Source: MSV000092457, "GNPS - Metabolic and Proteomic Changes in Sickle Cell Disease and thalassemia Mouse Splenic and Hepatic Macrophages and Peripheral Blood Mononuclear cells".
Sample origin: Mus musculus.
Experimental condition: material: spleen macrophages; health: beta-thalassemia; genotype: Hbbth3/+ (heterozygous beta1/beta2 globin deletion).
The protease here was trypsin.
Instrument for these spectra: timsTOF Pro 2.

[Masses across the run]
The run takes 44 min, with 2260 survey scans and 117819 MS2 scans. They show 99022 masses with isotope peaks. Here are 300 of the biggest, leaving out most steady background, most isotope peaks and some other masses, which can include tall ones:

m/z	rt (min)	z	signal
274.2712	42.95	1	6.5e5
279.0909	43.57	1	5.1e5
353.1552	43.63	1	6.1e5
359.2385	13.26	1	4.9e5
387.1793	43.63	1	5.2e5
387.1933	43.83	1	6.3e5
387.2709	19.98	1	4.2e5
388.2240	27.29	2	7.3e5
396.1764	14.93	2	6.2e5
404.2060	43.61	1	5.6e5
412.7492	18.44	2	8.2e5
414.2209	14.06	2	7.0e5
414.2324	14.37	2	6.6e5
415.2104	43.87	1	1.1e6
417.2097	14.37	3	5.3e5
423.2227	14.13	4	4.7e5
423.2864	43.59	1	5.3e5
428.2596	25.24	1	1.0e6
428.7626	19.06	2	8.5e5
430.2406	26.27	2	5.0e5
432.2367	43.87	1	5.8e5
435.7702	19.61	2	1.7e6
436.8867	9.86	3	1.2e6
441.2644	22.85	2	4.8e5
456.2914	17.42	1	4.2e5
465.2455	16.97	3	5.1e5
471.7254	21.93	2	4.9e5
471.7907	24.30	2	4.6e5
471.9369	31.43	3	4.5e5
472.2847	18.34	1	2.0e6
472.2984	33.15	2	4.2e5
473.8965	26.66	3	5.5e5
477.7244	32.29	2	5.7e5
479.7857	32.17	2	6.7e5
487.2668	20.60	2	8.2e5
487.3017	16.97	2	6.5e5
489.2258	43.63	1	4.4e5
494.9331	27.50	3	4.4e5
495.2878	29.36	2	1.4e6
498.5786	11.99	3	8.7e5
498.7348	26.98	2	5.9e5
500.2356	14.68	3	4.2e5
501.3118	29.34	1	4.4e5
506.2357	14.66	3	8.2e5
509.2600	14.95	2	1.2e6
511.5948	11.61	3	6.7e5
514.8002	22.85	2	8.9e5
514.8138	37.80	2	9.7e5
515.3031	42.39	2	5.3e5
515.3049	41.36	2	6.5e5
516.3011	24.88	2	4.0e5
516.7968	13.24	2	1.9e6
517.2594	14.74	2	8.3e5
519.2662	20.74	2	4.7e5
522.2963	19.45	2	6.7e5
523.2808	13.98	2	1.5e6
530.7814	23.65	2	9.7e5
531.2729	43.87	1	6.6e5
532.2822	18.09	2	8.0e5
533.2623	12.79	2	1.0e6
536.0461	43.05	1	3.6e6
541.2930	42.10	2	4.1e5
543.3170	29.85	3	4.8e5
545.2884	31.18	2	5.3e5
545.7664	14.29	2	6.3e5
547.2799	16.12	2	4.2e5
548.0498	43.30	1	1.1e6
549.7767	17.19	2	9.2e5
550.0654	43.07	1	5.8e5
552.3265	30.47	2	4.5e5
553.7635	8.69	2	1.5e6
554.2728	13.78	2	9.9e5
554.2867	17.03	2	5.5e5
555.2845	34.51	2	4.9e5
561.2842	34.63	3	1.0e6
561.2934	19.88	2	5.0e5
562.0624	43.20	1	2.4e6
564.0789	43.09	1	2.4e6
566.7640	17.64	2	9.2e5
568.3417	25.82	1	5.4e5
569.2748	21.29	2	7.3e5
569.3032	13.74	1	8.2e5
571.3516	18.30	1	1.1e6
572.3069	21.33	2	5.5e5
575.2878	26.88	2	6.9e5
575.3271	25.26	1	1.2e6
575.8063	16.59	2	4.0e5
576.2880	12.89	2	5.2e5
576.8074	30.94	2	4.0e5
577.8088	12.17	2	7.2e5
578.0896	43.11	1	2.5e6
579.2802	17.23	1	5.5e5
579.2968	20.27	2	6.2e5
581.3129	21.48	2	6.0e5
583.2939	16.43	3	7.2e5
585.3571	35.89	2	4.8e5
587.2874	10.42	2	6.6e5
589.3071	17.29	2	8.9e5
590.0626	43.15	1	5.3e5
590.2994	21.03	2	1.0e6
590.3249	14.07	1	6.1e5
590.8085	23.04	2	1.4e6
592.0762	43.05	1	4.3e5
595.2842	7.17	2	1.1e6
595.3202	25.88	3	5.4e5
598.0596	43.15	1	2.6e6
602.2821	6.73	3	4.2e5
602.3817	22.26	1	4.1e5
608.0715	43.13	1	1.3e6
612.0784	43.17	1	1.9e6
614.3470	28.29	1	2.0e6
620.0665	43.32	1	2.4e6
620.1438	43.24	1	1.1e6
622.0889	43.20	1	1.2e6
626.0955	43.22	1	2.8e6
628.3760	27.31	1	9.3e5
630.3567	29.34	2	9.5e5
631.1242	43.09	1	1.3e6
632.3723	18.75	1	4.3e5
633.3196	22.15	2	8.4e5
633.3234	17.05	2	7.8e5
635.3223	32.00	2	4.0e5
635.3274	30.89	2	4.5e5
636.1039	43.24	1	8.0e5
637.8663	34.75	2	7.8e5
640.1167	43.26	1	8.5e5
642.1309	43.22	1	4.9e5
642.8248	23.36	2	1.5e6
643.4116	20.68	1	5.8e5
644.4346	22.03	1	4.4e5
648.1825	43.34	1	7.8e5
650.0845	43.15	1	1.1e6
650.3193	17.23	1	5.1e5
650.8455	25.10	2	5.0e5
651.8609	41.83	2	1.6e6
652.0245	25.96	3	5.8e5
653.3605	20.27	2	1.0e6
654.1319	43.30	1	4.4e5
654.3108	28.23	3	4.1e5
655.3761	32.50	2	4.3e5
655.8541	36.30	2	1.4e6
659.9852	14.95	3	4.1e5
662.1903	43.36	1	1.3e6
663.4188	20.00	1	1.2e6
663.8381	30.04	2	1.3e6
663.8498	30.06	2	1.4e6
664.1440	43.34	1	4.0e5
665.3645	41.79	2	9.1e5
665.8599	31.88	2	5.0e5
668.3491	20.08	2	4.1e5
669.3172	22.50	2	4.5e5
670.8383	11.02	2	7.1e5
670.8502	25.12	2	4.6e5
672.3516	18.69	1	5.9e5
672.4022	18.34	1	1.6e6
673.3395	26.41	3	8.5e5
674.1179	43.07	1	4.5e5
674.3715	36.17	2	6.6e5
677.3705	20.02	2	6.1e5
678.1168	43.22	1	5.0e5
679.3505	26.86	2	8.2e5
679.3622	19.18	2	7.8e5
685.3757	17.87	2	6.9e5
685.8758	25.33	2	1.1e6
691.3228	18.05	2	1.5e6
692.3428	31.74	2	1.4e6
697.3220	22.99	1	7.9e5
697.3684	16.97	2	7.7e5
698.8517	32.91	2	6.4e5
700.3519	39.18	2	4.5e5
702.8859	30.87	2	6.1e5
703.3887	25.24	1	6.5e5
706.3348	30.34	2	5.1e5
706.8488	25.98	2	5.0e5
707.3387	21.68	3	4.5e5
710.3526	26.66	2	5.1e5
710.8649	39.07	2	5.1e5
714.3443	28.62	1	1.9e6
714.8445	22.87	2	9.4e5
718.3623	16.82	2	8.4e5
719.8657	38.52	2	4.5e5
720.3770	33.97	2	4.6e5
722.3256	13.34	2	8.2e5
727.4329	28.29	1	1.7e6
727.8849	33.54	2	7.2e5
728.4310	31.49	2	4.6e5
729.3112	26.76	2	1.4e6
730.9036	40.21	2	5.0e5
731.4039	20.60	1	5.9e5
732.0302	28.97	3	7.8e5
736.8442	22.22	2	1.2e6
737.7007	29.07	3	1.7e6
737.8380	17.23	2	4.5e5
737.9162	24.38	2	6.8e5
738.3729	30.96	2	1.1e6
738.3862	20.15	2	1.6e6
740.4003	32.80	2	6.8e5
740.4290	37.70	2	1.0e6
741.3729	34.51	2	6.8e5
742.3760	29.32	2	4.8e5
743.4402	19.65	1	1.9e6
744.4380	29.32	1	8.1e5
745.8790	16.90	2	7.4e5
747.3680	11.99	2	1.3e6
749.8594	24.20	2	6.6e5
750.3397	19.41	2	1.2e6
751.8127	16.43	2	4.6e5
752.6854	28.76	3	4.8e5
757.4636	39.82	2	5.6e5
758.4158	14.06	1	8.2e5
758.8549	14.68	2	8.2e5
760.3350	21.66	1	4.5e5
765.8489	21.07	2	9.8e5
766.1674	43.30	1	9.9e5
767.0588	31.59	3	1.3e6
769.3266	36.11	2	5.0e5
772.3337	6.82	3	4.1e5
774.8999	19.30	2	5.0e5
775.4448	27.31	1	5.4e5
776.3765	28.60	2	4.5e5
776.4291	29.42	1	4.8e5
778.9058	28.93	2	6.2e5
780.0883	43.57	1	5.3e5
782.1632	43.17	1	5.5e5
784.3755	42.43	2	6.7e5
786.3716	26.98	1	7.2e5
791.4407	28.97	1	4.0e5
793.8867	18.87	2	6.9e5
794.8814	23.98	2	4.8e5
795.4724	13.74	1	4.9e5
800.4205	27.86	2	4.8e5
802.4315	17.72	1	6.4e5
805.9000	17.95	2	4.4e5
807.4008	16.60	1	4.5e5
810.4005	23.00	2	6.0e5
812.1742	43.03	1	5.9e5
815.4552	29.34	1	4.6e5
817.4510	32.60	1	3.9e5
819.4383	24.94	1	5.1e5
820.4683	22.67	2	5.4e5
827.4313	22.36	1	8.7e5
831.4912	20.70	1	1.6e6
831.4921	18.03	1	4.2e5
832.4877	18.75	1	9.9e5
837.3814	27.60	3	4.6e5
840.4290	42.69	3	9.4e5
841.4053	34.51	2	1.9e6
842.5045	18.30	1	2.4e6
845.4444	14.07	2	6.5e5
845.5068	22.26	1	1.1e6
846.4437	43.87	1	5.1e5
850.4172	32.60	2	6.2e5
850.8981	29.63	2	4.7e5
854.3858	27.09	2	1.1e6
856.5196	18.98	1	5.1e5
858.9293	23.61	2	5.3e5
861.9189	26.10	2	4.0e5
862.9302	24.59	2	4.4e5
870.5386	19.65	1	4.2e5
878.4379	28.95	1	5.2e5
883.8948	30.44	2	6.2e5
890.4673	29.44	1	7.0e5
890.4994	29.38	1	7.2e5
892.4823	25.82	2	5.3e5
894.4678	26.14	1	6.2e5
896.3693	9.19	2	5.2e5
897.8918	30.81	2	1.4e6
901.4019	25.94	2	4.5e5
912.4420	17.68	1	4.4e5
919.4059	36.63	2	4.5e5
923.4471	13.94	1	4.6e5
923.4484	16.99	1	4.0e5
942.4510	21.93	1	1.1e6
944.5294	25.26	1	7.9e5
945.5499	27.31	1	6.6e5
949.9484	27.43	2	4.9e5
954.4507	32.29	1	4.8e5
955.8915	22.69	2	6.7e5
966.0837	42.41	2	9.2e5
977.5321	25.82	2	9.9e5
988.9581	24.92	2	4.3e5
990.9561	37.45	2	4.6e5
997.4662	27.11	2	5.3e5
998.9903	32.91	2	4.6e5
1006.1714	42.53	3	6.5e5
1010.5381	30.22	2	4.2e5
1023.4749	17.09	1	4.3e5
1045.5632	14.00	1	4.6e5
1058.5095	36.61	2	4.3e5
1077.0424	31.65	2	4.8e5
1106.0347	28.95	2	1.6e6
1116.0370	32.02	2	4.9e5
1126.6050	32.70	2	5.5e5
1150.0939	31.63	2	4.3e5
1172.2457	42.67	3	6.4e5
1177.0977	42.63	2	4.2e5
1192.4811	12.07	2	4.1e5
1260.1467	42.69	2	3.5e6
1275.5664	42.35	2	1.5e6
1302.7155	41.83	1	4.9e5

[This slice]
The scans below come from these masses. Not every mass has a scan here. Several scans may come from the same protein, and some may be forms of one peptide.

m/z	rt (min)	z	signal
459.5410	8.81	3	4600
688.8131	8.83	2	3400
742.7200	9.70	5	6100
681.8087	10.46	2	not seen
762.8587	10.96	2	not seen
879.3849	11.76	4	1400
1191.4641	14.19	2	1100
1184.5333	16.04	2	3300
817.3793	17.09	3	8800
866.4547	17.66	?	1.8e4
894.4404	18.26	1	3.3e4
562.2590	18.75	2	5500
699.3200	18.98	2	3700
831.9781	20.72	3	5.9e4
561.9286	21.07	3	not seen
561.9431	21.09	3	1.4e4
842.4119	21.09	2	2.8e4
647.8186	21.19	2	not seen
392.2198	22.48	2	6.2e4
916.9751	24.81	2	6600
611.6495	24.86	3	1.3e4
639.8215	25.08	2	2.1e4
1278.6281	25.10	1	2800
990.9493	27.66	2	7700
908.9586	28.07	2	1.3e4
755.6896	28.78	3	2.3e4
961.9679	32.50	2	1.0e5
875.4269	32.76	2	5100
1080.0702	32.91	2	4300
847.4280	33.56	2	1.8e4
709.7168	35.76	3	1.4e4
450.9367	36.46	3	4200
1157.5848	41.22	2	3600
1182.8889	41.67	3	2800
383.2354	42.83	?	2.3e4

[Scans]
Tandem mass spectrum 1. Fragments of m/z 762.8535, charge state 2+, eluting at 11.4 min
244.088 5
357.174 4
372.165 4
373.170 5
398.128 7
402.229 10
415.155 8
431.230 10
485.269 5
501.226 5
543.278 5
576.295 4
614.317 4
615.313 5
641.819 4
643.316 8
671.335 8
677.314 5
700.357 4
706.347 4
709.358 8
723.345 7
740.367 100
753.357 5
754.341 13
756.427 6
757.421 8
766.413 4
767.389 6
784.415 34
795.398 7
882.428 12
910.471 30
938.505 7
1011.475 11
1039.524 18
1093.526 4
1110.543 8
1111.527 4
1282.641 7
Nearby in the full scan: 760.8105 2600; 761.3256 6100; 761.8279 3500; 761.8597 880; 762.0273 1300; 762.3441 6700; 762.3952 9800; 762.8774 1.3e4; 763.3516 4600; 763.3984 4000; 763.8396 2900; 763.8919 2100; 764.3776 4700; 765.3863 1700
Fragment ions:
* 795.398 = y6
* 882.428 = y7 +S
* 1011.475 = y8 +E
* 1110.543 = y9 +V
* 677.314 = y12(2+) +GGE
* 415.155 = b5
* 1093.526 = y9-17
* 398.128 = b5-17
* 754.341 = precursor-17(2+)
Sequences that fit: {"NGGGEVESVDYDRK": 0.90}

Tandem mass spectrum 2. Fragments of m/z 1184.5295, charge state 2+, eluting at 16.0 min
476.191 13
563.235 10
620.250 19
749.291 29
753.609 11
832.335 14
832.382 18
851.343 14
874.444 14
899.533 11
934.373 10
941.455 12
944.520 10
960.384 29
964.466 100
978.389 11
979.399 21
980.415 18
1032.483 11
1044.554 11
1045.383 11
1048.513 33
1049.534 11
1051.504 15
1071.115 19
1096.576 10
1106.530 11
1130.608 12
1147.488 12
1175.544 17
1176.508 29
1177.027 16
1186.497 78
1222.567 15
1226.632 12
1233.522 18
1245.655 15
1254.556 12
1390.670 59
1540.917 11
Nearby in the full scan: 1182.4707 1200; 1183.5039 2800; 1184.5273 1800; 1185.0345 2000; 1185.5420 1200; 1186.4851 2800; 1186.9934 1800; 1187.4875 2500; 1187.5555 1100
Fragment ions:
* 874.444 = y8
* 1048.513 = y10 +SS
* 1222.567 = y12 +SS
* 1390.670 = y14 +PA
* 620.250 = b7
* 749.291 = b8 +E
* 978.389 = b10 +TQ
* 1233.522 = b13 +PAS
* 832.335 = b9-18
* 960.384 = b10-18
* 1175.544 = precursor-18(2+)
Sequences that fit: {"GDTTSSAETQPASSSSAEEEGIVK": 0.90}

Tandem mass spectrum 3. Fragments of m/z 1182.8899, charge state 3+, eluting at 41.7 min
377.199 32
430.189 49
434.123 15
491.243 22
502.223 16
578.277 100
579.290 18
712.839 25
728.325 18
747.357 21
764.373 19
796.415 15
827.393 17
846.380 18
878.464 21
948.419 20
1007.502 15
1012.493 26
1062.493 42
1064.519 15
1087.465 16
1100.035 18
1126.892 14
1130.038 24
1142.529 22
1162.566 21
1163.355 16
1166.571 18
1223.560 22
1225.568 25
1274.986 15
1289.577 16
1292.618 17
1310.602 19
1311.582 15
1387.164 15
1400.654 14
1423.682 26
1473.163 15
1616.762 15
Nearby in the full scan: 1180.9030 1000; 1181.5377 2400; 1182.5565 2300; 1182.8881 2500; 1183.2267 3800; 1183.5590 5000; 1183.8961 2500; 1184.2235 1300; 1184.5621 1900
Fragment ions:
* 377.199 = y3 +ETK
* 491.243 = y4 +N
* 578.277 = y5 +S
* 764.373 = y7 +SV
* 1223.560 = y11
* 1310.602 = y12 +S
* 1423.682 = y13 +L
* 1012.493 = y19(2+)
* 1616.762 = y30(2+)
* 430.189 = b4
* 728.325 = b7 +PSN
* 827.393 = b8 +V
* 1142.529 = b11 +DSL
* 1289.577 = b12 +F
* 747.357 = y7-17
Sequences that fit: {"SNLDPSNVDSLFYAAQSSQVLSGC[Carbamidomethyl]EISVSNETK": 0.90}

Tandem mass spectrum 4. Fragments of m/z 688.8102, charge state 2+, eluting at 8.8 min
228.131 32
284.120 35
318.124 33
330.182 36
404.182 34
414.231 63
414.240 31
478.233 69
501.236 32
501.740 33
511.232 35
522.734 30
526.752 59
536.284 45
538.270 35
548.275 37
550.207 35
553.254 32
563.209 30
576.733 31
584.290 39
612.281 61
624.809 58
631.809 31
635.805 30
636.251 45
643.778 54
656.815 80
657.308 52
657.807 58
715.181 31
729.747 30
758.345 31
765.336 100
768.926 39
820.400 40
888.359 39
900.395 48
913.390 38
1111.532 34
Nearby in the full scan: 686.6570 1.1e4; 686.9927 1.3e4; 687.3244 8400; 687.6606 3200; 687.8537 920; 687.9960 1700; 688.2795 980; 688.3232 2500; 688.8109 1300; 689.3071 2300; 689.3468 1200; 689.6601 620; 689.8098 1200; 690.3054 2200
Fragment ions:
* 478.233 = y4
* 765.336 = y7 +GTE
* 501.236 = y9(2+) +HV
* 612.281 = b5
* 584.290 = a5
* 656.815 = precursor-64(2+)
* 501.740 = y9(2+) 13C
Sequences that fit: {"LM[Oxidation]DHVGTEPSM[Oxidation]K": 0.90}

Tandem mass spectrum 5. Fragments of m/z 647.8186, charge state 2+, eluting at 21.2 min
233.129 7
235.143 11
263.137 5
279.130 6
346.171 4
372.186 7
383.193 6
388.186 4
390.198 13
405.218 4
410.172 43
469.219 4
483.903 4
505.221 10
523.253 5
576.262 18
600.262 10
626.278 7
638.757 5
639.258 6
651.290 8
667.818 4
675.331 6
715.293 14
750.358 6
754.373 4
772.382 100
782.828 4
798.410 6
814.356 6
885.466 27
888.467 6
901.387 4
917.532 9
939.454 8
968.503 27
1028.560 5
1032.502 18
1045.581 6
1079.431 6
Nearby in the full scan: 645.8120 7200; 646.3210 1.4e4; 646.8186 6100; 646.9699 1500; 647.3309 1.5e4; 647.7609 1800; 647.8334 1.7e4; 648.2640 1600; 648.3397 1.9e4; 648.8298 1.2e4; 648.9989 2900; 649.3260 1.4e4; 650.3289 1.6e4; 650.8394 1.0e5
Fragment ions:
* 390.198 = y3 +QDK
* 505.221 = y4 +D
* 576.262 = y5 +A
* 675.331 = y6 +V
* 772.382 = y7 +P
* 885.466 = y8 +L
* 1032.502 = y9 +M[Oxidation]
* 263.137 = b2 +YV
* 410.172 = b3 +M[Oxidation]
* 523.253 = b4 +L
* 372.186 = y3-18
* 754.373 = y7-18
* 968.503 = y9-64
* 235.143 = a2
* 383.193 = int PVAD
* 626.278 = int PVADQD
Sequences that fit: {"YVM[Oxidation]LPVADQDK": 0.99}

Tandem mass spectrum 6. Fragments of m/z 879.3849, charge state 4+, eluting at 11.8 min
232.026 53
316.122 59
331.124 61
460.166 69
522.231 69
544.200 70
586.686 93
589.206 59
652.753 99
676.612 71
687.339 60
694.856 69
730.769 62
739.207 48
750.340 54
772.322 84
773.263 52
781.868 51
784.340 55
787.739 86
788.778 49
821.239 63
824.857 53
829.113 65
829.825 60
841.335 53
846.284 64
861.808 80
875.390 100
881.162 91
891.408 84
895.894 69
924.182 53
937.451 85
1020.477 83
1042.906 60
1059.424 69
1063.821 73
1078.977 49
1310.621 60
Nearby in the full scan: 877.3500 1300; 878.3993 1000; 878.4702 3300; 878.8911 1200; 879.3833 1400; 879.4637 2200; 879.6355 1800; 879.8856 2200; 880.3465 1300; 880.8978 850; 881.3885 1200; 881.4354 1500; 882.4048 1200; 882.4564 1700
Fragment ions:
* 937.451 = y9
* 331.124 = b3 +SDQ
* 460.166 = b4 +E
* 589.206 = b5 +E
Sequences that fit: {"SDQEEAEGPQAEEDKPDGQAHETVPGPDSHTAR": 0.60, "none of these": 0.40}

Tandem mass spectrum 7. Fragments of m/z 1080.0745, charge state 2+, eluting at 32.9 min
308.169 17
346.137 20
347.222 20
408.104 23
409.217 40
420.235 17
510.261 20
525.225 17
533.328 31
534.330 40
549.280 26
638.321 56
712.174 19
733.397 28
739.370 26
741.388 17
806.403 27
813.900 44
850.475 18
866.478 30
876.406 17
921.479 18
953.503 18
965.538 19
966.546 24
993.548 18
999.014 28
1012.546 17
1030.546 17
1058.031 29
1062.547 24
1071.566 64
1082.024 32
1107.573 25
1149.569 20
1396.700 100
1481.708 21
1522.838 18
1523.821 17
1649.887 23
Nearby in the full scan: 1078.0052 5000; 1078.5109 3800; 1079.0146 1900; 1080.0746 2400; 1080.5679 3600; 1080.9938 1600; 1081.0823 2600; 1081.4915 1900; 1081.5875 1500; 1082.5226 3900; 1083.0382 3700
Fragment ions:
* 533.328 = y5
* 1107.573 = y9
* 1649.887 = y15
* 308.169 = b3 +HGL
* 409.217 = b4 +T
* 510.261 = b5 +T
* 638.321 = b7 +GA
* 739.370 = b8 +T
* 965.538 = b10 +LI
* 813.900 = b15(2+)
* 549.280 = b6-18
* 1149.569 = b12-18
* 1071.566 = precursor-17(2+)
* 966.546 = b10 13C
Sequences that fit: {"HGLTTGATLISDQW[Dioxidation]LLTTAK": 0.35, "none of these": 0.65}

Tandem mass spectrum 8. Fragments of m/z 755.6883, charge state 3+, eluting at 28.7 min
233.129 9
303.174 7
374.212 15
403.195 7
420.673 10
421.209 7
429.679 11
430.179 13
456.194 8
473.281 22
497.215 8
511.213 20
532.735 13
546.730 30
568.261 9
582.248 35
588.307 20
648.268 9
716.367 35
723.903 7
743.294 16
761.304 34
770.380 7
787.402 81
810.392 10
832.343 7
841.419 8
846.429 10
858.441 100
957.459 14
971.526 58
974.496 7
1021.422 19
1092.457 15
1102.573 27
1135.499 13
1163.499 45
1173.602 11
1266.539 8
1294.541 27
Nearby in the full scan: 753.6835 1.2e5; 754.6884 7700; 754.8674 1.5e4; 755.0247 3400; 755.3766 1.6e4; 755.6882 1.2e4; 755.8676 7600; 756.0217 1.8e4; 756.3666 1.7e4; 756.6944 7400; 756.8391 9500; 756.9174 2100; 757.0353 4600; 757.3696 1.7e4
Fragment ions:
* 303.174 = y2 +QR
* 374.212 = y3 +A
* 473.281 = y4 +V
* 588.307 = y5 +D
* 716.367 = y6 +Q
* 787.402 = y7 +A
* 858.441 = y8 +A
* 971.526 = y9 +L
* 1102.573 = y10 +M
* 1173.602 = y11 +A
* 761.304 = b7
* 429.679 = b8(2+) +P
* 1021.422 = b9 +Y
* 511.213 = b9(2+)
* 1092.457 = b10 +A
* 546.730 = b10(2+)
* 1163.499 = b11 +A
* 582.248 = b11(2+)
* 1294.541 = b12 +M
* 770.380 = y7-17
* 841.419 = y8-17
* 421.209 = y8-17(2+)
* 743.294 = b7-18
* 420.673 = b8-18(2+)
* 1135.499 = a11
* 1266.539 = a12
* 403.195 = int PYAA
Sequences that fit: {"ADRDESSPYAAMLAAQDVAQR": 0.99}

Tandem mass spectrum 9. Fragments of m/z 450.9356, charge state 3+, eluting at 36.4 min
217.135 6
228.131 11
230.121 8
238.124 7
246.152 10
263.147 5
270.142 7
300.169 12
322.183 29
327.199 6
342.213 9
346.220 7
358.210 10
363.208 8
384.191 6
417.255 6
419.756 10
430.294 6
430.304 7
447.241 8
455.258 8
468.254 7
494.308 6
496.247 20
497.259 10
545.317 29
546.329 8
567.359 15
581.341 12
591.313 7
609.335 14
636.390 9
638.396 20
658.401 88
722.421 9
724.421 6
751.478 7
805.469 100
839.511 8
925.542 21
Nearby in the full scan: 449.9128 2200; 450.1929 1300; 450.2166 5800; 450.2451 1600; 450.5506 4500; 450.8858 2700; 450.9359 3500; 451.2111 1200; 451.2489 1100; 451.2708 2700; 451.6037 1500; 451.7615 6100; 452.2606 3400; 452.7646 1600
Fragment ions:
* 430.304 = y4
* 567.359 = y5 +H
* 638.396 = y6 +A
* 751.478 = y7 +I
* 419.756 = y8(2+) +S
* 925.542 = y9 +S
Sequences that fit: {"VVNLSSIAHLIGK": 0.90}

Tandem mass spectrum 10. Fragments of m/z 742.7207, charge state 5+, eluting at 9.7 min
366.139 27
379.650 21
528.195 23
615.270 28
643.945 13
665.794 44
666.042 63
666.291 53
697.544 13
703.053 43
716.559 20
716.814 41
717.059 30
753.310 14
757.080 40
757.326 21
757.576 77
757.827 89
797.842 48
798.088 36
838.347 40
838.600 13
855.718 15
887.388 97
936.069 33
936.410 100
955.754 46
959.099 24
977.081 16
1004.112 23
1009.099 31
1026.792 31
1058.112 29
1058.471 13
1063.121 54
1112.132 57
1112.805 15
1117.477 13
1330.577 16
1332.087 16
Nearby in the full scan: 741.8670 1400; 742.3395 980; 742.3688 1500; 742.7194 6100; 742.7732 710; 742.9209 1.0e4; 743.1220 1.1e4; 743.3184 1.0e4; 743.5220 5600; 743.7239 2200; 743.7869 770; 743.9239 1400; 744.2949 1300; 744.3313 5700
Fragment ions: no assignments
Sequences that fit: unidentified

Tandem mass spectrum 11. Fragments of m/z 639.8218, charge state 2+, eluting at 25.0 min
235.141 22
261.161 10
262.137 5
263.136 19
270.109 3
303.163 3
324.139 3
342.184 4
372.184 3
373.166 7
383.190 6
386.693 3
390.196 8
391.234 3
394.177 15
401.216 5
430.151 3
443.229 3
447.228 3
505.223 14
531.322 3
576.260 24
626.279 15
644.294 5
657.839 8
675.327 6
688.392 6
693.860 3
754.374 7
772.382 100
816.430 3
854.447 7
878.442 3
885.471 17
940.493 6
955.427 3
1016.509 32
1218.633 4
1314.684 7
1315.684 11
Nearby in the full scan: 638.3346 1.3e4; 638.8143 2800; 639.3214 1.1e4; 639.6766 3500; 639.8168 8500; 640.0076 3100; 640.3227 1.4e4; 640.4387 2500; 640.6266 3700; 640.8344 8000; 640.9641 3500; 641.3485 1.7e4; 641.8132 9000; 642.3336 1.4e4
Against scan 5, this peptide measures about 15.99 Da lighter. Shared peaks include scan 5's b2, y3, y4, y5, y6, y7 and y8. Moved by the same mass: that scan's b3 to 394.177, y9 to 1016.509.
Fragment ions:
* 262.137 = y2 +DK
* 390.196 = y3 +Q
* 505.223 = y4 +D
* 576.260 = y5 +A
* 675.327 = y6 +V
* 772.382 = y7 +P
* 386.693 = y7(2+)
* 885.471 = y8 +L
* 443.229 = y8(2+)
* 1016.509 = y9 +M
* 263.136 = b2 +YV
* 394.177 = b3 +M
* 372.184 = y3-18
* 373.166 = y3-17
* 754.374 = y7-18
* 235.141 = a2
* 342.184 = int MLP
* 383.190 = int PVAD
* 626.279 = int PVADQD
Sequences that fit: {"YVMLPVADQDK": 0.99}

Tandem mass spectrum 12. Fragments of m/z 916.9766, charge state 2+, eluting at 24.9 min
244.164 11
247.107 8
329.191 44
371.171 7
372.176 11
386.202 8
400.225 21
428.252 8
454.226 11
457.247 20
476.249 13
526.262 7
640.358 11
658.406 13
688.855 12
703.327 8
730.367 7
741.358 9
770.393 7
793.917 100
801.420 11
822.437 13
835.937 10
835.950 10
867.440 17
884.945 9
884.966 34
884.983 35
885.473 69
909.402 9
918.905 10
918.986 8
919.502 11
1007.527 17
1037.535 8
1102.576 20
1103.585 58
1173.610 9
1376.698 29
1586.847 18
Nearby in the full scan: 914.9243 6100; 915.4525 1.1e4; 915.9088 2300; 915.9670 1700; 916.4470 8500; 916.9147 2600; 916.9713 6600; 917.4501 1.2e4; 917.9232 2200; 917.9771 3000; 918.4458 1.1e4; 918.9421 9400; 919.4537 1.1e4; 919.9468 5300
Fragment ions:
* 329.191 = y3 +PGR
* 400.225 = y4 +A
* 919.502 = y8
* 1103.585 = y10 +PS
* 1376.698 = y12 +C[Carbamidomethyl]L
* 688.855 = y12(2+)
* 1586.847 = y14 +PI
* 793.917 = y14(2+)
* 867.440 = y15(2+) +M[Oxidation]
* 247.107 = b2 +VM[Oxidation]
* 457.247 = b4 +PI
* 730.367 = b6 +C[Carbamidomethyl]L
* 801.420 = b14(2+)
Sequences that fit: {"VM[Oxidation]PIC[Carbamidomethyl]LPSKDYIAPGR": 0.99}

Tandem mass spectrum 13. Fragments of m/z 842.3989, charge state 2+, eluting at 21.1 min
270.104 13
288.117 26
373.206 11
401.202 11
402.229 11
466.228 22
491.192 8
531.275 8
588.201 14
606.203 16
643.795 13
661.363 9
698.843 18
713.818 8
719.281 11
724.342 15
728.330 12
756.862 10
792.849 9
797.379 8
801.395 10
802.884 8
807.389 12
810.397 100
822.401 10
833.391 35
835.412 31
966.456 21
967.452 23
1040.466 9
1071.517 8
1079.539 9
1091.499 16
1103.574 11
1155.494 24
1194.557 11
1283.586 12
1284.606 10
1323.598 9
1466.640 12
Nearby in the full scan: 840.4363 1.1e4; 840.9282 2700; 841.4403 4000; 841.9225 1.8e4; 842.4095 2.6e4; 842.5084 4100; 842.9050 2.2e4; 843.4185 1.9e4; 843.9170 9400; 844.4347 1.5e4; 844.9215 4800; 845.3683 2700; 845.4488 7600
Fragment ions:
* 466.228 = y4
* 822.401 = y7 +VQE
* 1040.466 = y8 +W[Dioxidation]
* 1155.494 = y9 +D
* 1283.586 = y10 +K
* 698.843 = y11(2+) +L
* 288.117 = b3 +ATD
* 401.202 = b4 +L
* 1466.640 = b12
* 531.275 = y5-64
* 1091.499 = y9-64
* 270.104 = b3-18
* 1071.517 = b9-18
* 373.206 = a4
* 810.397 = precursor-64(2+)
* 833.391 = precursor-18(2+)
Sequences that fit: {"ATDLKDW[Dioxidation]VQETM[Oxidation]AK": 0.90}

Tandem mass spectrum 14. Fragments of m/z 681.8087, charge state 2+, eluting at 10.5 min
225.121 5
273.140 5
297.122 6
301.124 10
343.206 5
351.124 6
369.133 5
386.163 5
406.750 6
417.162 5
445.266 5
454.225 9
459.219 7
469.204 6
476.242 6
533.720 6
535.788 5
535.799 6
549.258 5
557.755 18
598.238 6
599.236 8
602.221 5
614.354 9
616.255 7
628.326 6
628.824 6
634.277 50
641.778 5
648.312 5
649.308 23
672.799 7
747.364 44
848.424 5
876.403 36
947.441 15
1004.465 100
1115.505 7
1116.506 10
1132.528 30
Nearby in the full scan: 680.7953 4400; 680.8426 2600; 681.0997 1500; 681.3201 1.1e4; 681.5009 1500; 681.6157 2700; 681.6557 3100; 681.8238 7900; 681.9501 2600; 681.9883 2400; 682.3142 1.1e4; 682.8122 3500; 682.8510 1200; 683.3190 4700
Fragment ions:
* 634.277 = y5
* 747.364 = y6 +I
* 876.403 = y7 +E
* 616.255 = b5
* 469.204 = b4-18
* 598.238 = b5-18
* 599.236 = b5-17
* 672.799 = precursor-18(2+)
Sequences that fit: {"EDKNEISENER": 0.25, "EDKENISENER": 0.15, "none of these": 0.60}

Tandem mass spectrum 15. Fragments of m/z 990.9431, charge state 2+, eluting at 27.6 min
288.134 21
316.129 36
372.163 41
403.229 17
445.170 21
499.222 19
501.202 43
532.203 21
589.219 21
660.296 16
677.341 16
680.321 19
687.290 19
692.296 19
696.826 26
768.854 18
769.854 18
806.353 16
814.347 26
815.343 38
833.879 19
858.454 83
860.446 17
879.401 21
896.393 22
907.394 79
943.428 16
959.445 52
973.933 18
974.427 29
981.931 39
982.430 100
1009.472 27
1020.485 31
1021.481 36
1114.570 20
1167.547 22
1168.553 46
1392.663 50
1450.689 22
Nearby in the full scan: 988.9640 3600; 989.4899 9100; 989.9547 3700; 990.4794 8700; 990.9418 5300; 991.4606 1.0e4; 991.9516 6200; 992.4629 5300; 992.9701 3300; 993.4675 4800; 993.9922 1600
Fragment ions:
* 403.229 = y3 +EVR
* 692.296 = y5 +C[Carbamidomethyl]E
* 806.353 = y6 +N
* 907.394 = y7 +T
* 1020.485 = y8 +I
* 1167.547 = y9 +F
* 1392.663 = y11 +PQ
* 696.826 = y11(2+)
* 768.854 = y13(2+) +SG
* 316.129 = b2 +WE
* 445.170 = b3 +E
* 532.203 = b4 +S
* 589.219 = b5 +G
* 814.347 = b7 +PQ
* 288.134 = a2
* 981.931 = precursor-18(2+)
* 982.430 = precursor-17(2+)
* 1021.481 = y8 13C
Sequences that fit: {"WEESGPQFITNC[Carbamidomethyl]EEVR": 0.99}
Looks chimeric with: SHFEQWGTLTDC[Carbamidomethyl]VVM[Oxidation]R, charge 2, m/z 991.45; its peaks: b3 372.163, y5 680.321, b6 815.343, y7 896.393

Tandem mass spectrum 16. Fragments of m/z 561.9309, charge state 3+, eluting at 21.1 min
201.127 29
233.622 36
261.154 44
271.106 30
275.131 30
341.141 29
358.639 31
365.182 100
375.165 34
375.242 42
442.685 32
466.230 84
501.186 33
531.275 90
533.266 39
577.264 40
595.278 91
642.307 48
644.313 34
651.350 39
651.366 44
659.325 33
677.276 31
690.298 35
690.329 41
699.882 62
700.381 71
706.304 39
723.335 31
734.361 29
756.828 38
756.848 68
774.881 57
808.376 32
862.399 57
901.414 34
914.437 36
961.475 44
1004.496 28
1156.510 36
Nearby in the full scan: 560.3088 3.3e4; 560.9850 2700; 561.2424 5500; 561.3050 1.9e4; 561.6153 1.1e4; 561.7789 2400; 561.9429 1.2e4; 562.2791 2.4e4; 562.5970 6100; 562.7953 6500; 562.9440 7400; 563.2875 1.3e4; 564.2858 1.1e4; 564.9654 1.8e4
Fragment ions:
* 365.182 = y3 +M[Oxidation]AK
* 466.230 = y4 +T
* 233.622 = y4(2+)
* 595.278 = y5 +E
* 723.335 = y6 +Q
* 642.307 = y10(2+)
* 644.313 = b6
* 862.399 = b7 +W[Dioxidation]
* 961.475 = b8 +V
* 201.127 = y2-17
* 577.264 = y5-18
* 706.304 = y6-17
* 690.329 = y11-17(2+)
Sequences that fit: {"ATDLKDW[Dioxidation]VQETM[Oxidation]AK": 0.85, "none of these": 0.15}

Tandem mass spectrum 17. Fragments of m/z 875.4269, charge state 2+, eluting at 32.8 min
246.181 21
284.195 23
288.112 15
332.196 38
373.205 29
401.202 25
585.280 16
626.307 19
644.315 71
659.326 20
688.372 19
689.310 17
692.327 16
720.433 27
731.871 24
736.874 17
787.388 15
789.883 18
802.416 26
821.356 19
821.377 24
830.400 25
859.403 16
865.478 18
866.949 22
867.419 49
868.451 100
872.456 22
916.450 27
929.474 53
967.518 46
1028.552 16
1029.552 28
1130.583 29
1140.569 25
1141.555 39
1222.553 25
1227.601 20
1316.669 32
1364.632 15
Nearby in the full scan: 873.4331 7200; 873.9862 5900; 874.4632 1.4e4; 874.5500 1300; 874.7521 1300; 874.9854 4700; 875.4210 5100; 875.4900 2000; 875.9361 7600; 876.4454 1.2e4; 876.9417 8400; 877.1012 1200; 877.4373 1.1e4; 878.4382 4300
Fragment ions:
* 332.196 = y3 +AKN
* 821.377 = y7
* 731.871 = y12(2+)
* 401.202 = b4
* 644.315 = b6 +KD
* 830.400 = b7 +W
* 929.474 = b8 +V
* 626.307 = b6-18
* 585.280 = b10-17(2+)
* 373.205 = a4
Sequences that fit: {"ATDLKDWVQETMAKN": 0.90}

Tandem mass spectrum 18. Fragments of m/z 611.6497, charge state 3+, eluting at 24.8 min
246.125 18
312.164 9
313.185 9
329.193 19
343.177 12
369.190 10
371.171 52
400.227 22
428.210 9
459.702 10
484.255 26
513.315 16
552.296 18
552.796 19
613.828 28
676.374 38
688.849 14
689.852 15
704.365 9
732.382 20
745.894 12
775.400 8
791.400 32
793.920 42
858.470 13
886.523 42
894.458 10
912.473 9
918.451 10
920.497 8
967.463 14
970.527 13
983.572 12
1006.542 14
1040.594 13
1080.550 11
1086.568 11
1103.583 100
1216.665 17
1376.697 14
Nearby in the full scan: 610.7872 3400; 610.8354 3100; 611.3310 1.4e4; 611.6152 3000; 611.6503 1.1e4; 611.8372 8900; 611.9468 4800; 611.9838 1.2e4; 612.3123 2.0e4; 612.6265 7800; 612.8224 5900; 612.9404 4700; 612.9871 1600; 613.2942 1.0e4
Same neutral mass as scan 12, in a different charge state and at about the same time. The peaks in common include scan 12's y3, y4, y10, y12, y12(2+) and y14(2+).
Fragment ions:
* 329.193 = y3 +PGR
* 400.227 = y4 +A
* 513.315 = y5 +I
* 676.374 = y6 +Y
* 791.400 = y7 +D
* 1006.542 = y9 +SK
* 1103.583 = y10 +P
* 552.296 = y10(2+)
* 1216.665 = y11 +L
* 1376.697 = y12 +C[Carbamidomethyl]
* 688.849 = y12(2+)
* 793.920 = y14(2+) +PI
* 312.164 = y3-17
* 1086.568 = y10-17
* 313.185 = int PSK
* 371.171 = int PIC[Carbamidomethyl]
* 428.210 = int PSKD
* 484.255 = int PIC[Carbamidomethyl]L
* 704.365 = int PSKDYI
* 552.796 = y10(2+) 13C
Sequences that fit: {"VM[Oxidation]PIC[Carbamidomethyl]LPSKDYIAPGR": 0.99}

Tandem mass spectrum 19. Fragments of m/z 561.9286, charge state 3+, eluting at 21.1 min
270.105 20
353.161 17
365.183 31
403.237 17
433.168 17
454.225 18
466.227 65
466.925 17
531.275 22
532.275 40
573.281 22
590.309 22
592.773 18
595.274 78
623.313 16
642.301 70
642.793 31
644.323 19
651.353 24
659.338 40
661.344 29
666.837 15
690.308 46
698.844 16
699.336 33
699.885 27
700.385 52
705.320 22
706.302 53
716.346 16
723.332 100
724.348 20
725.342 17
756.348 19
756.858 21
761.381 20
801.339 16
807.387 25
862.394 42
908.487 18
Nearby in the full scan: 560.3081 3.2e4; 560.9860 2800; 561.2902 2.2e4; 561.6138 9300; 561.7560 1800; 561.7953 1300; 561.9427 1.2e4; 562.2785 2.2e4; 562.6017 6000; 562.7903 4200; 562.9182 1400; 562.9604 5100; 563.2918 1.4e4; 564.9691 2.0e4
The same precursor as scan 16 and at about the same time. Recurring here: scan 16's b6, b7, y3, y4, y5, y6 and y10(2+).
Fragment ions:
* 365.183 = y3 +M[Oxidation]AK
* 466.227 = y4 +T
* 595.274 = y5 +E
* 723.332 = y6 +Q
* 642.301 = y10(2+)
* 698.844 = y11(2+) +L
* 756.348 = y12(2+) +D
* 644.323 = b6
* 862.394 = b7 +W[Dioxidation]
* 531.275 = y5-64
* 659.338 = y6-64
* 705.320 = y6-18
* 706.302 = y6-17
* 353.161 = y6-18(2+)
* 666.837 = y11-64(2+)
* 270.105 = b3-18
* 433.168 = int DW[Dioxidation]V
Sequences that fit: {"ATDLKDW[Dioxidation]VQETM[Oxidation]AK": 0.90}

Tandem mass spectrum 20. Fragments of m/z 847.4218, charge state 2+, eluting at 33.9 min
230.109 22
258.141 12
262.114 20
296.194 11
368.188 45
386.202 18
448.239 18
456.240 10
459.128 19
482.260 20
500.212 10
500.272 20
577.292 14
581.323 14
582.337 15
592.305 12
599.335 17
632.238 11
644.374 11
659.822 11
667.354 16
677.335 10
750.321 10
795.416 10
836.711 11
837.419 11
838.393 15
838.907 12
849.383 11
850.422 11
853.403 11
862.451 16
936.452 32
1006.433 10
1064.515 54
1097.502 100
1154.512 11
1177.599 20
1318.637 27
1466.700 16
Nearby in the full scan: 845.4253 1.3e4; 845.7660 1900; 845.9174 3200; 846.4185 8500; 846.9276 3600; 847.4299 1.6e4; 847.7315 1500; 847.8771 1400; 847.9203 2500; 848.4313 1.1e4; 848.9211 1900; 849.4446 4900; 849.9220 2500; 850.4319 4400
Fragment ions:
* 448.239 = y3 +LC[Carbamidomethyl]R
* 677.335 = y5 +TQ
* 936.452 = y8 +STA
* 1064.515 = y9 +Q
* 1177.599 = y10 +L
* 1466.700 = y13 +SAM
* 386.202 = b4
* 368.188 = b4-18
* 500.212 = b5-17
* 838.907 = precursor-17(2+)
Sequences that fit: {"NLSAMLQSTATQLC[Carbamidomethyl]R": 0.99}

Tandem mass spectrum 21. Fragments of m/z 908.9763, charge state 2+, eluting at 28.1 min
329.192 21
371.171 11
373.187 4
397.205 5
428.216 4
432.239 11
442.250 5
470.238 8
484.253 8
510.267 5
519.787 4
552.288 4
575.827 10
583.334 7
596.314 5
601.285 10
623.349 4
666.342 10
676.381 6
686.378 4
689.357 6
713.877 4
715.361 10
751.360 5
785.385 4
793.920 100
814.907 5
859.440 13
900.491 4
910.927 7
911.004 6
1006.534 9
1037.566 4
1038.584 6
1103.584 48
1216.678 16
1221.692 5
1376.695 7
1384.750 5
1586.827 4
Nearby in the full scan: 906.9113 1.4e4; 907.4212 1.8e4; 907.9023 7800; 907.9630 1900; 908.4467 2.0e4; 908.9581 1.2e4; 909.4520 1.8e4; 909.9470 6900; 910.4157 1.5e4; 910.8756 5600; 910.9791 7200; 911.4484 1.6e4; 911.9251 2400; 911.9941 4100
Relative to scan 18, the neutral mass is about 15.99 Da lighter. Recurring here: that scan's y3, y6, y9, y10, y10(2+), y11, y12 and y14(2+).
Fragment ions:
* 329.192 = y3 +PGR
* 676.381 = y6 +YIA
* 1006.534 = y9 +SKD
* 1103.584 = y10 +P
* 552.288 = y10(2+)
* 1216.678 = y11 +L
* 1376.695 = y12 +C[Carbamidomethyl]
* 1586.827 = y14 +PI
* 793.920 = y14(2+)
* 859.440 = y15(2+) +M
* 601.285 = b5
* 428.216 = int PSKD
Sequences that fit: {"VMPIC[Carbamidomethyl]LPSKDYIAPGR": 0.99}

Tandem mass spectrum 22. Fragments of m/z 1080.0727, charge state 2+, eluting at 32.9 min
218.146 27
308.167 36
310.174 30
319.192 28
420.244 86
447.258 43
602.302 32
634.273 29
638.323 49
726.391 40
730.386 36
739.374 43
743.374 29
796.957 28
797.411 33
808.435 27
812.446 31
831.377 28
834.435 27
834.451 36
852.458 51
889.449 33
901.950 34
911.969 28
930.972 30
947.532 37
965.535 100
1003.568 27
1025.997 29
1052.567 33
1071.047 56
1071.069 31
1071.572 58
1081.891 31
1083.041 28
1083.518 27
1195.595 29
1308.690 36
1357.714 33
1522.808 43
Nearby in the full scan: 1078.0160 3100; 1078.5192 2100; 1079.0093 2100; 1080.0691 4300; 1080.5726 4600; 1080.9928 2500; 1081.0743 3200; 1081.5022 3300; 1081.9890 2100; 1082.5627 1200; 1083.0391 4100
Fragment ions:
* 218.146 = y2 +AK
* 319.192 = y3 +T
* 420.244 = y4 +T
* 308.167 = b3 +HGL
* 638.323 = b7
* 739.374 = b8 +T
* 852.458 = b9 +L
* 965.535 = b10 +I
* 1052.567 = b11 +S
* 834.451 = b9-18
* 947.532 = b10-18
* 911.969 = b17-18(2+)
* 1071.069 = precursor-18(2+)
* 1071.572 = precursor-17(2+)
Sequences that fit: {"HGLTTGATLISDQW[Dioxidation]LLTTAK": 0.35, "none of these": 0.65}

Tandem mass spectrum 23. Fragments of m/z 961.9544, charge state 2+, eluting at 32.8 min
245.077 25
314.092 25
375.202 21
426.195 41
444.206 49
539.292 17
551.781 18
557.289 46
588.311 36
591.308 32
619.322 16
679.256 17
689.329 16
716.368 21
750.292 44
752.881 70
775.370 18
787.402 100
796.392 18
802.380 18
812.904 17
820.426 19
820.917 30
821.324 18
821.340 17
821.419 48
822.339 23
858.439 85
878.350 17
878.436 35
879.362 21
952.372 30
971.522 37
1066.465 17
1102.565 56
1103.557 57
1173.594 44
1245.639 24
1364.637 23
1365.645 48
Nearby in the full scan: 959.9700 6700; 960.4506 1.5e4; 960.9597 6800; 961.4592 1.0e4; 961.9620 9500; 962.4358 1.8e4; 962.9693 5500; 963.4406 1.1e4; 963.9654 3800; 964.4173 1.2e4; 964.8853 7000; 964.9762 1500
Compared with scan 8, this peptide measures about 342.15 Da lighter. The peaks in common include scan 8's y5, y6, y7, y8, y9, y10 and y11. Moved by the same mass: that scan's b10 to 750.292 (b7 here), b12 to 952.372 (b9 here).
Fragment ions:
* 588.311 = y5
* 716.368 = y6 +Q
* 787.402 = y7 +A
* 858.439 = y8 +A
* 971.522 = y9 +L
* 1102.565 = y10 +M
* 551.781 = y10(2+)
* 1173.594 = y11 +A
* 752.881 = y14(2+) +PYA
* 796.392 = y15(2+) +S
* 245.077 = b2 +DE
* 679.256 = b6
* 750.292 = b7 +A
* 821.324 = b8 +A
* 952.372 = b9 +M
Sequences that fit: {"DESSPYAAMLAAQDVAQR": 0.99}
Looks chimeric with: AGDTVIPLYIPQC[Carbamidomethyl]GEC[Carbamidomethyl]K, charge 2, m/z 960.96; its peaks: b5 444.206, b6 557.289, y7 878.350, y11 1364.637

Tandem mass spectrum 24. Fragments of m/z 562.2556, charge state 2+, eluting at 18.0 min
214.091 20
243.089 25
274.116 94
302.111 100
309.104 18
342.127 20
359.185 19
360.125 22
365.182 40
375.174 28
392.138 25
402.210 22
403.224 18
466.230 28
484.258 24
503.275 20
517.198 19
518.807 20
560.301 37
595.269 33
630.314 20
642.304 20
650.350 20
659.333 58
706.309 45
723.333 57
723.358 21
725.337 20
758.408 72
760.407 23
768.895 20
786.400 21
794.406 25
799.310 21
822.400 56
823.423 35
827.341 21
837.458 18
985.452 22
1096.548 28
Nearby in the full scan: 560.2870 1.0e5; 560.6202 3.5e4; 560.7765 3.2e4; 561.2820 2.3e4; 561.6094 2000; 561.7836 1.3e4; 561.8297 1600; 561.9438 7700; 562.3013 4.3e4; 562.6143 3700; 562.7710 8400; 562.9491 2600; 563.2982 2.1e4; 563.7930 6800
Relative to scan 19, the neutral mass is about 560.27 Da lighter. Shared peaks include scan 19's y3, y4, y5 and y6.
Fragment ions:
* 365.182 = y3 +M[Oxidation]AK
* 466.230 = y4 +T
* 595.269 = y5 +E
* 723.333 = y6 +Q
* 822.400 = y7 +V
* 302.111 = b2 +DW
* 659.333 = y6-64
* 706.309 = y6-17
* 274.116 = a2
Sequences that fit: {"DWVQETM[Oxidation]AK": 0.99}

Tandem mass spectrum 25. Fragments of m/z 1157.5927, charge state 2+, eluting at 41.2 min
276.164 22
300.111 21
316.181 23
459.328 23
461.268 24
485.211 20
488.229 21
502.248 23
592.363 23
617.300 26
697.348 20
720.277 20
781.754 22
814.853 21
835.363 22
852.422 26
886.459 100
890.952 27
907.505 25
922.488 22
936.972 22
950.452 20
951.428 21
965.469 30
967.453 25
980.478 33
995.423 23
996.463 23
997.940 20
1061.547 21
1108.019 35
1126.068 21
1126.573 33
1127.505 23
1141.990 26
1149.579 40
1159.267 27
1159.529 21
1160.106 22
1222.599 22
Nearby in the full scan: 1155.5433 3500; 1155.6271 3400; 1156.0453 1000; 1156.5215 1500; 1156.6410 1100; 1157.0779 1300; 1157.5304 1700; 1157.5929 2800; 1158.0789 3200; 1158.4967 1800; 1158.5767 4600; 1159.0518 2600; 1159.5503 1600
Fragment ions:
* 461.268 = y4
* 886.459 = y8
* 852.422 = b7
* 980.478 = b8 +Q
* 485.211 = b4-18
* 697.348 = b6-18
Sequences that fit: {"[Glu->pyro-Glu]-EYDLIVHQLATYPDVNNSIK": 0.25, "TWPGSSRHTPSSSTARSALATR": 0.10, "none of these": 0.65}

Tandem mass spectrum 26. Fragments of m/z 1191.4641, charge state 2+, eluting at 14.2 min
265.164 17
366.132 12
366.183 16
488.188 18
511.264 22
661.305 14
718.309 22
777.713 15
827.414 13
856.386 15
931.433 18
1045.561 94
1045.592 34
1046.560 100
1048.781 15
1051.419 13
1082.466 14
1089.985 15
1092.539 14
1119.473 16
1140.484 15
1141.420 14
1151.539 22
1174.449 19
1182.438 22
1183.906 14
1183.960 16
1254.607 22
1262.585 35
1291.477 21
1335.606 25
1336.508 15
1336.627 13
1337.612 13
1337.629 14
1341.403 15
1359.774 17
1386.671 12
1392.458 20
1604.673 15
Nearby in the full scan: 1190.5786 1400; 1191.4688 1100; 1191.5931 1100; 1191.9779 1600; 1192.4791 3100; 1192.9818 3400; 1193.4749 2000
Fragment ions: no assignments
Sequences that fit: no confident match

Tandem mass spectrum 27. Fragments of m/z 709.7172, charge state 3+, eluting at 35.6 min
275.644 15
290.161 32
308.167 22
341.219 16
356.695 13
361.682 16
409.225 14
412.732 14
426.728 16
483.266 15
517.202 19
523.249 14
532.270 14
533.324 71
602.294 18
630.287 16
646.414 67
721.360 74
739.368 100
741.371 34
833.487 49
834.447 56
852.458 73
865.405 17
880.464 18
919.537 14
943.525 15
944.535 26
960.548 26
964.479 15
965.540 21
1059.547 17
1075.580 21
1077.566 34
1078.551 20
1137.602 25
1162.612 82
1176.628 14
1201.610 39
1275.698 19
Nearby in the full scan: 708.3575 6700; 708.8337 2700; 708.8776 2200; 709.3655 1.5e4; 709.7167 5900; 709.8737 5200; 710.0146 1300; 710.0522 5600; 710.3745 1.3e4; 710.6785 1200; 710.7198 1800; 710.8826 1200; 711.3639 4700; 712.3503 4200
Fragment ions:
* 533.324 = y5
* 646.414 = y6 +L
* 960.548 = y8 +QW
* 1075.580 = y9 +D
* 1162.612 = y10 +S
* 1275.698 = y11 +I
* 308.167 = b3 +HGL
* 409.225 = b4 +T
* 739.368 = b8
* 852.458 = b9 +L
* 426.728 = b9(2+)
* 965.540 = b10 +I
* 483.266 = b10(2+)
* 741.371 = b14(2+)
* 943.525 = y8-17
* 290.161 = b3-18
* 721.360 = b8-18
* 834.447 = b9-18
* 517.202 = int SDQW
Sequences that fit: {"HGLTTGATLISDQWLLTTAK": 0.90}
Looks chimeric with: GALVIVNDLGGDFK, charge 2, m/z 709.39; its peaks: b4 341.219, y5 523.249, y8 865.405, y11 1176.628

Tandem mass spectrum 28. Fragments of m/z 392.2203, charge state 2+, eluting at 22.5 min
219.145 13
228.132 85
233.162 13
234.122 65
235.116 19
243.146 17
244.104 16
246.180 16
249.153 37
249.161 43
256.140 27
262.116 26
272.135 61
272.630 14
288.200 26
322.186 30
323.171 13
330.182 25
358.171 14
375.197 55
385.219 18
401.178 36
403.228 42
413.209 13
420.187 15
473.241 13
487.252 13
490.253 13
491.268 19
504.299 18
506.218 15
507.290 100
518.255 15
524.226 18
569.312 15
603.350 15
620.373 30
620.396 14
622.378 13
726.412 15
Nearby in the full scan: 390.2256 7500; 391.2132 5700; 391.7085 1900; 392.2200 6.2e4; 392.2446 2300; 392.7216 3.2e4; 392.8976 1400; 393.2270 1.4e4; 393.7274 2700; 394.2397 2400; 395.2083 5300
Fragment ions: no assignments
Sequences that fit: no confident match

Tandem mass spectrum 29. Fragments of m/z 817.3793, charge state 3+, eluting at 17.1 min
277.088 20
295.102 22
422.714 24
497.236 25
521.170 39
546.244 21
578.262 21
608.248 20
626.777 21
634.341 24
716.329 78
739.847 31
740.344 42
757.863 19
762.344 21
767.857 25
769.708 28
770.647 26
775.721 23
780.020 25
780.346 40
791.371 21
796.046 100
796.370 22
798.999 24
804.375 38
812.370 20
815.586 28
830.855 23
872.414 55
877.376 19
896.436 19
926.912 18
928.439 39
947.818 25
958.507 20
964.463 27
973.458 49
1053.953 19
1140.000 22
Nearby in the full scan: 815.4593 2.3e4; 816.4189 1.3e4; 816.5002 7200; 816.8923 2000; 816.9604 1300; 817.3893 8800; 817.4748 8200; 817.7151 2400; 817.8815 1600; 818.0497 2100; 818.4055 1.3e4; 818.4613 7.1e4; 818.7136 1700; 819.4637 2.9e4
Fragment ions:
* 716.329 = y7
* 422.714 = y8(2+) +K
* 872.414 = b7
* 973.458 = b8 +T
* 578.262 = b5-18
* 964.463 = b16-18(2+)
* 796.046 = precursor-64(3+)
* 521.170 = int PM[Oxidation]M[Oxidation]E
Sequences that fit: {"IC[Carbamidomethyl]ANHYITPM[Oxidation]M[Oxidation]ELKPNAGSDR": 0.60, "none of these": 0.40}

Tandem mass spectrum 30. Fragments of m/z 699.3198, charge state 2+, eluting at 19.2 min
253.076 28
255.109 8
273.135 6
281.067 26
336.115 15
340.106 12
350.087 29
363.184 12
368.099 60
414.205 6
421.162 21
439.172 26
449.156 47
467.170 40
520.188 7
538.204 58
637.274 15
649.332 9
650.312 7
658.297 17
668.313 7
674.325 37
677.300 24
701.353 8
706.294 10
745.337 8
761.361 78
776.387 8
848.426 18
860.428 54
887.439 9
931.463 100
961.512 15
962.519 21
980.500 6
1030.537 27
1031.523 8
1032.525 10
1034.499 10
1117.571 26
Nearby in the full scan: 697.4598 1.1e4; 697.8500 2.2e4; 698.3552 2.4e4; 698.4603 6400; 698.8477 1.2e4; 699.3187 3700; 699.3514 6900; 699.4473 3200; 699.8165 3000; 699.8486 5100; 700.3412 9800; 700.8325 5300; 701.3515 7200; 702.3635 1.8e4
Fragment ions:
* 674.325 = y5
* 761.361 = y6 +S
* 860.428 = y7 +V
* 931.463 = y8 +A
* 1030.537 = y9 +V
* 1117.571 = y10 +S
* 281.067 = b2 +C[Pyro-carbamidomethyl]H
* 368.099 = b3 +S
* 467.170 = b4 +V
* 538.204 = b5 +A
* 637.274 = b6 +V
* 350.087 = b3-18
* 449.156 = b4-18
* 520.188 = b5-18
* 706.294 = b7-18
* 253.076 = a2
* 340.106 = a3
* 439.172 = a4
Sequences that fit: {"C[Pyro-carbamidomethyl]HSVAVSPC[Carbamidomethyl]IER": 0.75, "none of these": 0.25}

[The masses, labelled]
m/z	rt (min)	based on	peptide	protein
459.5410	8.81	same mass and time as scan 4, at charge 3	LM[Oxidation]DHVGTEPSM[Oxidation]K	Rpn2
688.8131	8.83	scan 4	LM[Oxidation]DHVGTEPSM[Oxidation]K	Rpn2
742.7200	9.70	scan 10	unknown	-
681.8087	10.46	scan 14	EDKNEISENER (only a guess)	-
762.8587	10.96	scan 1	NGGGEVESVDYDRK	Nmi
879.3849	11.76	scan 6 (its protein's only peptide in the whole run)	SDQEEAEGPQAEEDKPDGQAHETVPGPDSHTAR (uncertain)	Arhgef10l, if the peptide is right (rests on one peptide)
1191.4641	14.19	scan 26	unknown	-
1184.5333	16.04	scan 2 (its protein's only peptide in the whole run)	GDTTSSAETQPASSSSAEEEGIVK	Rps6ka2 (rests on one peptide)
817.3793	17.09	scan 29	IC[Carbamidomethyl]ANHYITPM[Oxidation]M[Oxidation]ELKPNAGSDR (uncertain)	Ranbp1, if the peptide is right
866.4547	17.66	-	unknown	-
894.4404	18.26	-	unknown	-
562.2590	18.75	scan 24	DWVQETM[Oxidation]AK	Hp
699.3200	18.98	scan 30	C[Pyro-carbamidomethyl]HSVAVSPC[Carbamidomethyl]IER (uncertain)	Nmi, if the peptide is right
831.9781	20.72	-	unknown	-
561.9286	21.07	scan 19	ATDLKDW[Dioxidation]VQETM[Oxidation]AK	Hp
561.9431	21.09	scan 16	ATDLKDW[Dioxidation]VQETM[Oxidation]AK	Hp
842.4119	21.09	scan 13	ATDLKDW[Dioxidation]VQETM[Oxidation]AK	Hp
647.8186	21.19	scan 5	YVM[Oxidation]LPVADQDK	Hp
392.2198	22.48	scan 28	unknown	-
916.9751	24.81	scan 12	VM[Oxidation]PIC[Carbamidomethyl]LPSKDYIAPGR	Hp
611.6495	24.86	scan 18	VM[Oxidation]PIC[Carbamidomethyl]LPSKDYIAPGR	Hp
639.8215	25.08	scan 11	YVMLPVADQDK	Hp
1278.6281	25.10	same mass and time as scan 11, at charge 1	YVMLPVADQDK	Hp
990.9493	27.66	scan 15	WEESGPQFITNC[Carbamidomethyl]EEVR	Mad2l1
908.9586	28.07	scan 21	VMPIC[Carbamidomethyl]LPSKDYIAPGR	Hp
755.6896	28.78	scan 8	ADRDESSPYAAMLAAQDVAQR	Rps14
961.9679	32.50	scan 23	DESSPYAAMLAAQDVAQR	Rps14
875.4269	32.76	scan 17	ATDLKDWVQETMAKN	Hp
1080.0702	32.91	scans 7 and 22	HGLTTGATLISDQW[Dioxidation]LLTTAK (only a guess)	Hp, if the peptide is right
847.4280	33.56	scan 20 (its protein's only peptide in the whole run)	NLSAMLQSTATQLC[Carbamidomethyl]R	Clec12a (rests on one peptide)
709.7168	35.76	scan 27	HGLTTGATLISDQWLLTTAK	Hp
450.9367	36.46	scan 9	VVNLSSIAHLIGK	Rdh12
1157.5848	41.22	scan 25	[Glu->pyro-Glu]-EYDLIVHQLATYPDVNNSIK (only a guess)	Vps26a, if the peptide is right
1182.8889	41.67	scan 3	SNLDPSNVDSLFYAAQSSQVLSGC[Carbamidomethyl]EISVSNETK	Rpn2
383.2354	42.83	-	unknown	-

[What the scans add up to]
- Scans 3 and 4: 2 peptides of Dolichyl-diphosphooligosaccharide--protein glycosyltransferase subunit 2 (Rpn2, Q9DBG6). These scans cover residues 77-109 and 218-229 of its 631 residues.
- Scans 5, 11, 12, 13, 16, 17, 18, 19, 21, 24 and 27: 6 peptides of Haptoglobin (Hp, Q61646). These scans cover residues 124-143, 203-218, 239-249 and 333-347 of its 347 residues. Scans 7 and 22 may belong here too.
- Scans 8 and 23: 2 peptides of Small ribosomal subunit protein uS11 (Rps14, P62264). These scans cover residues 64-84 of its 151 residues.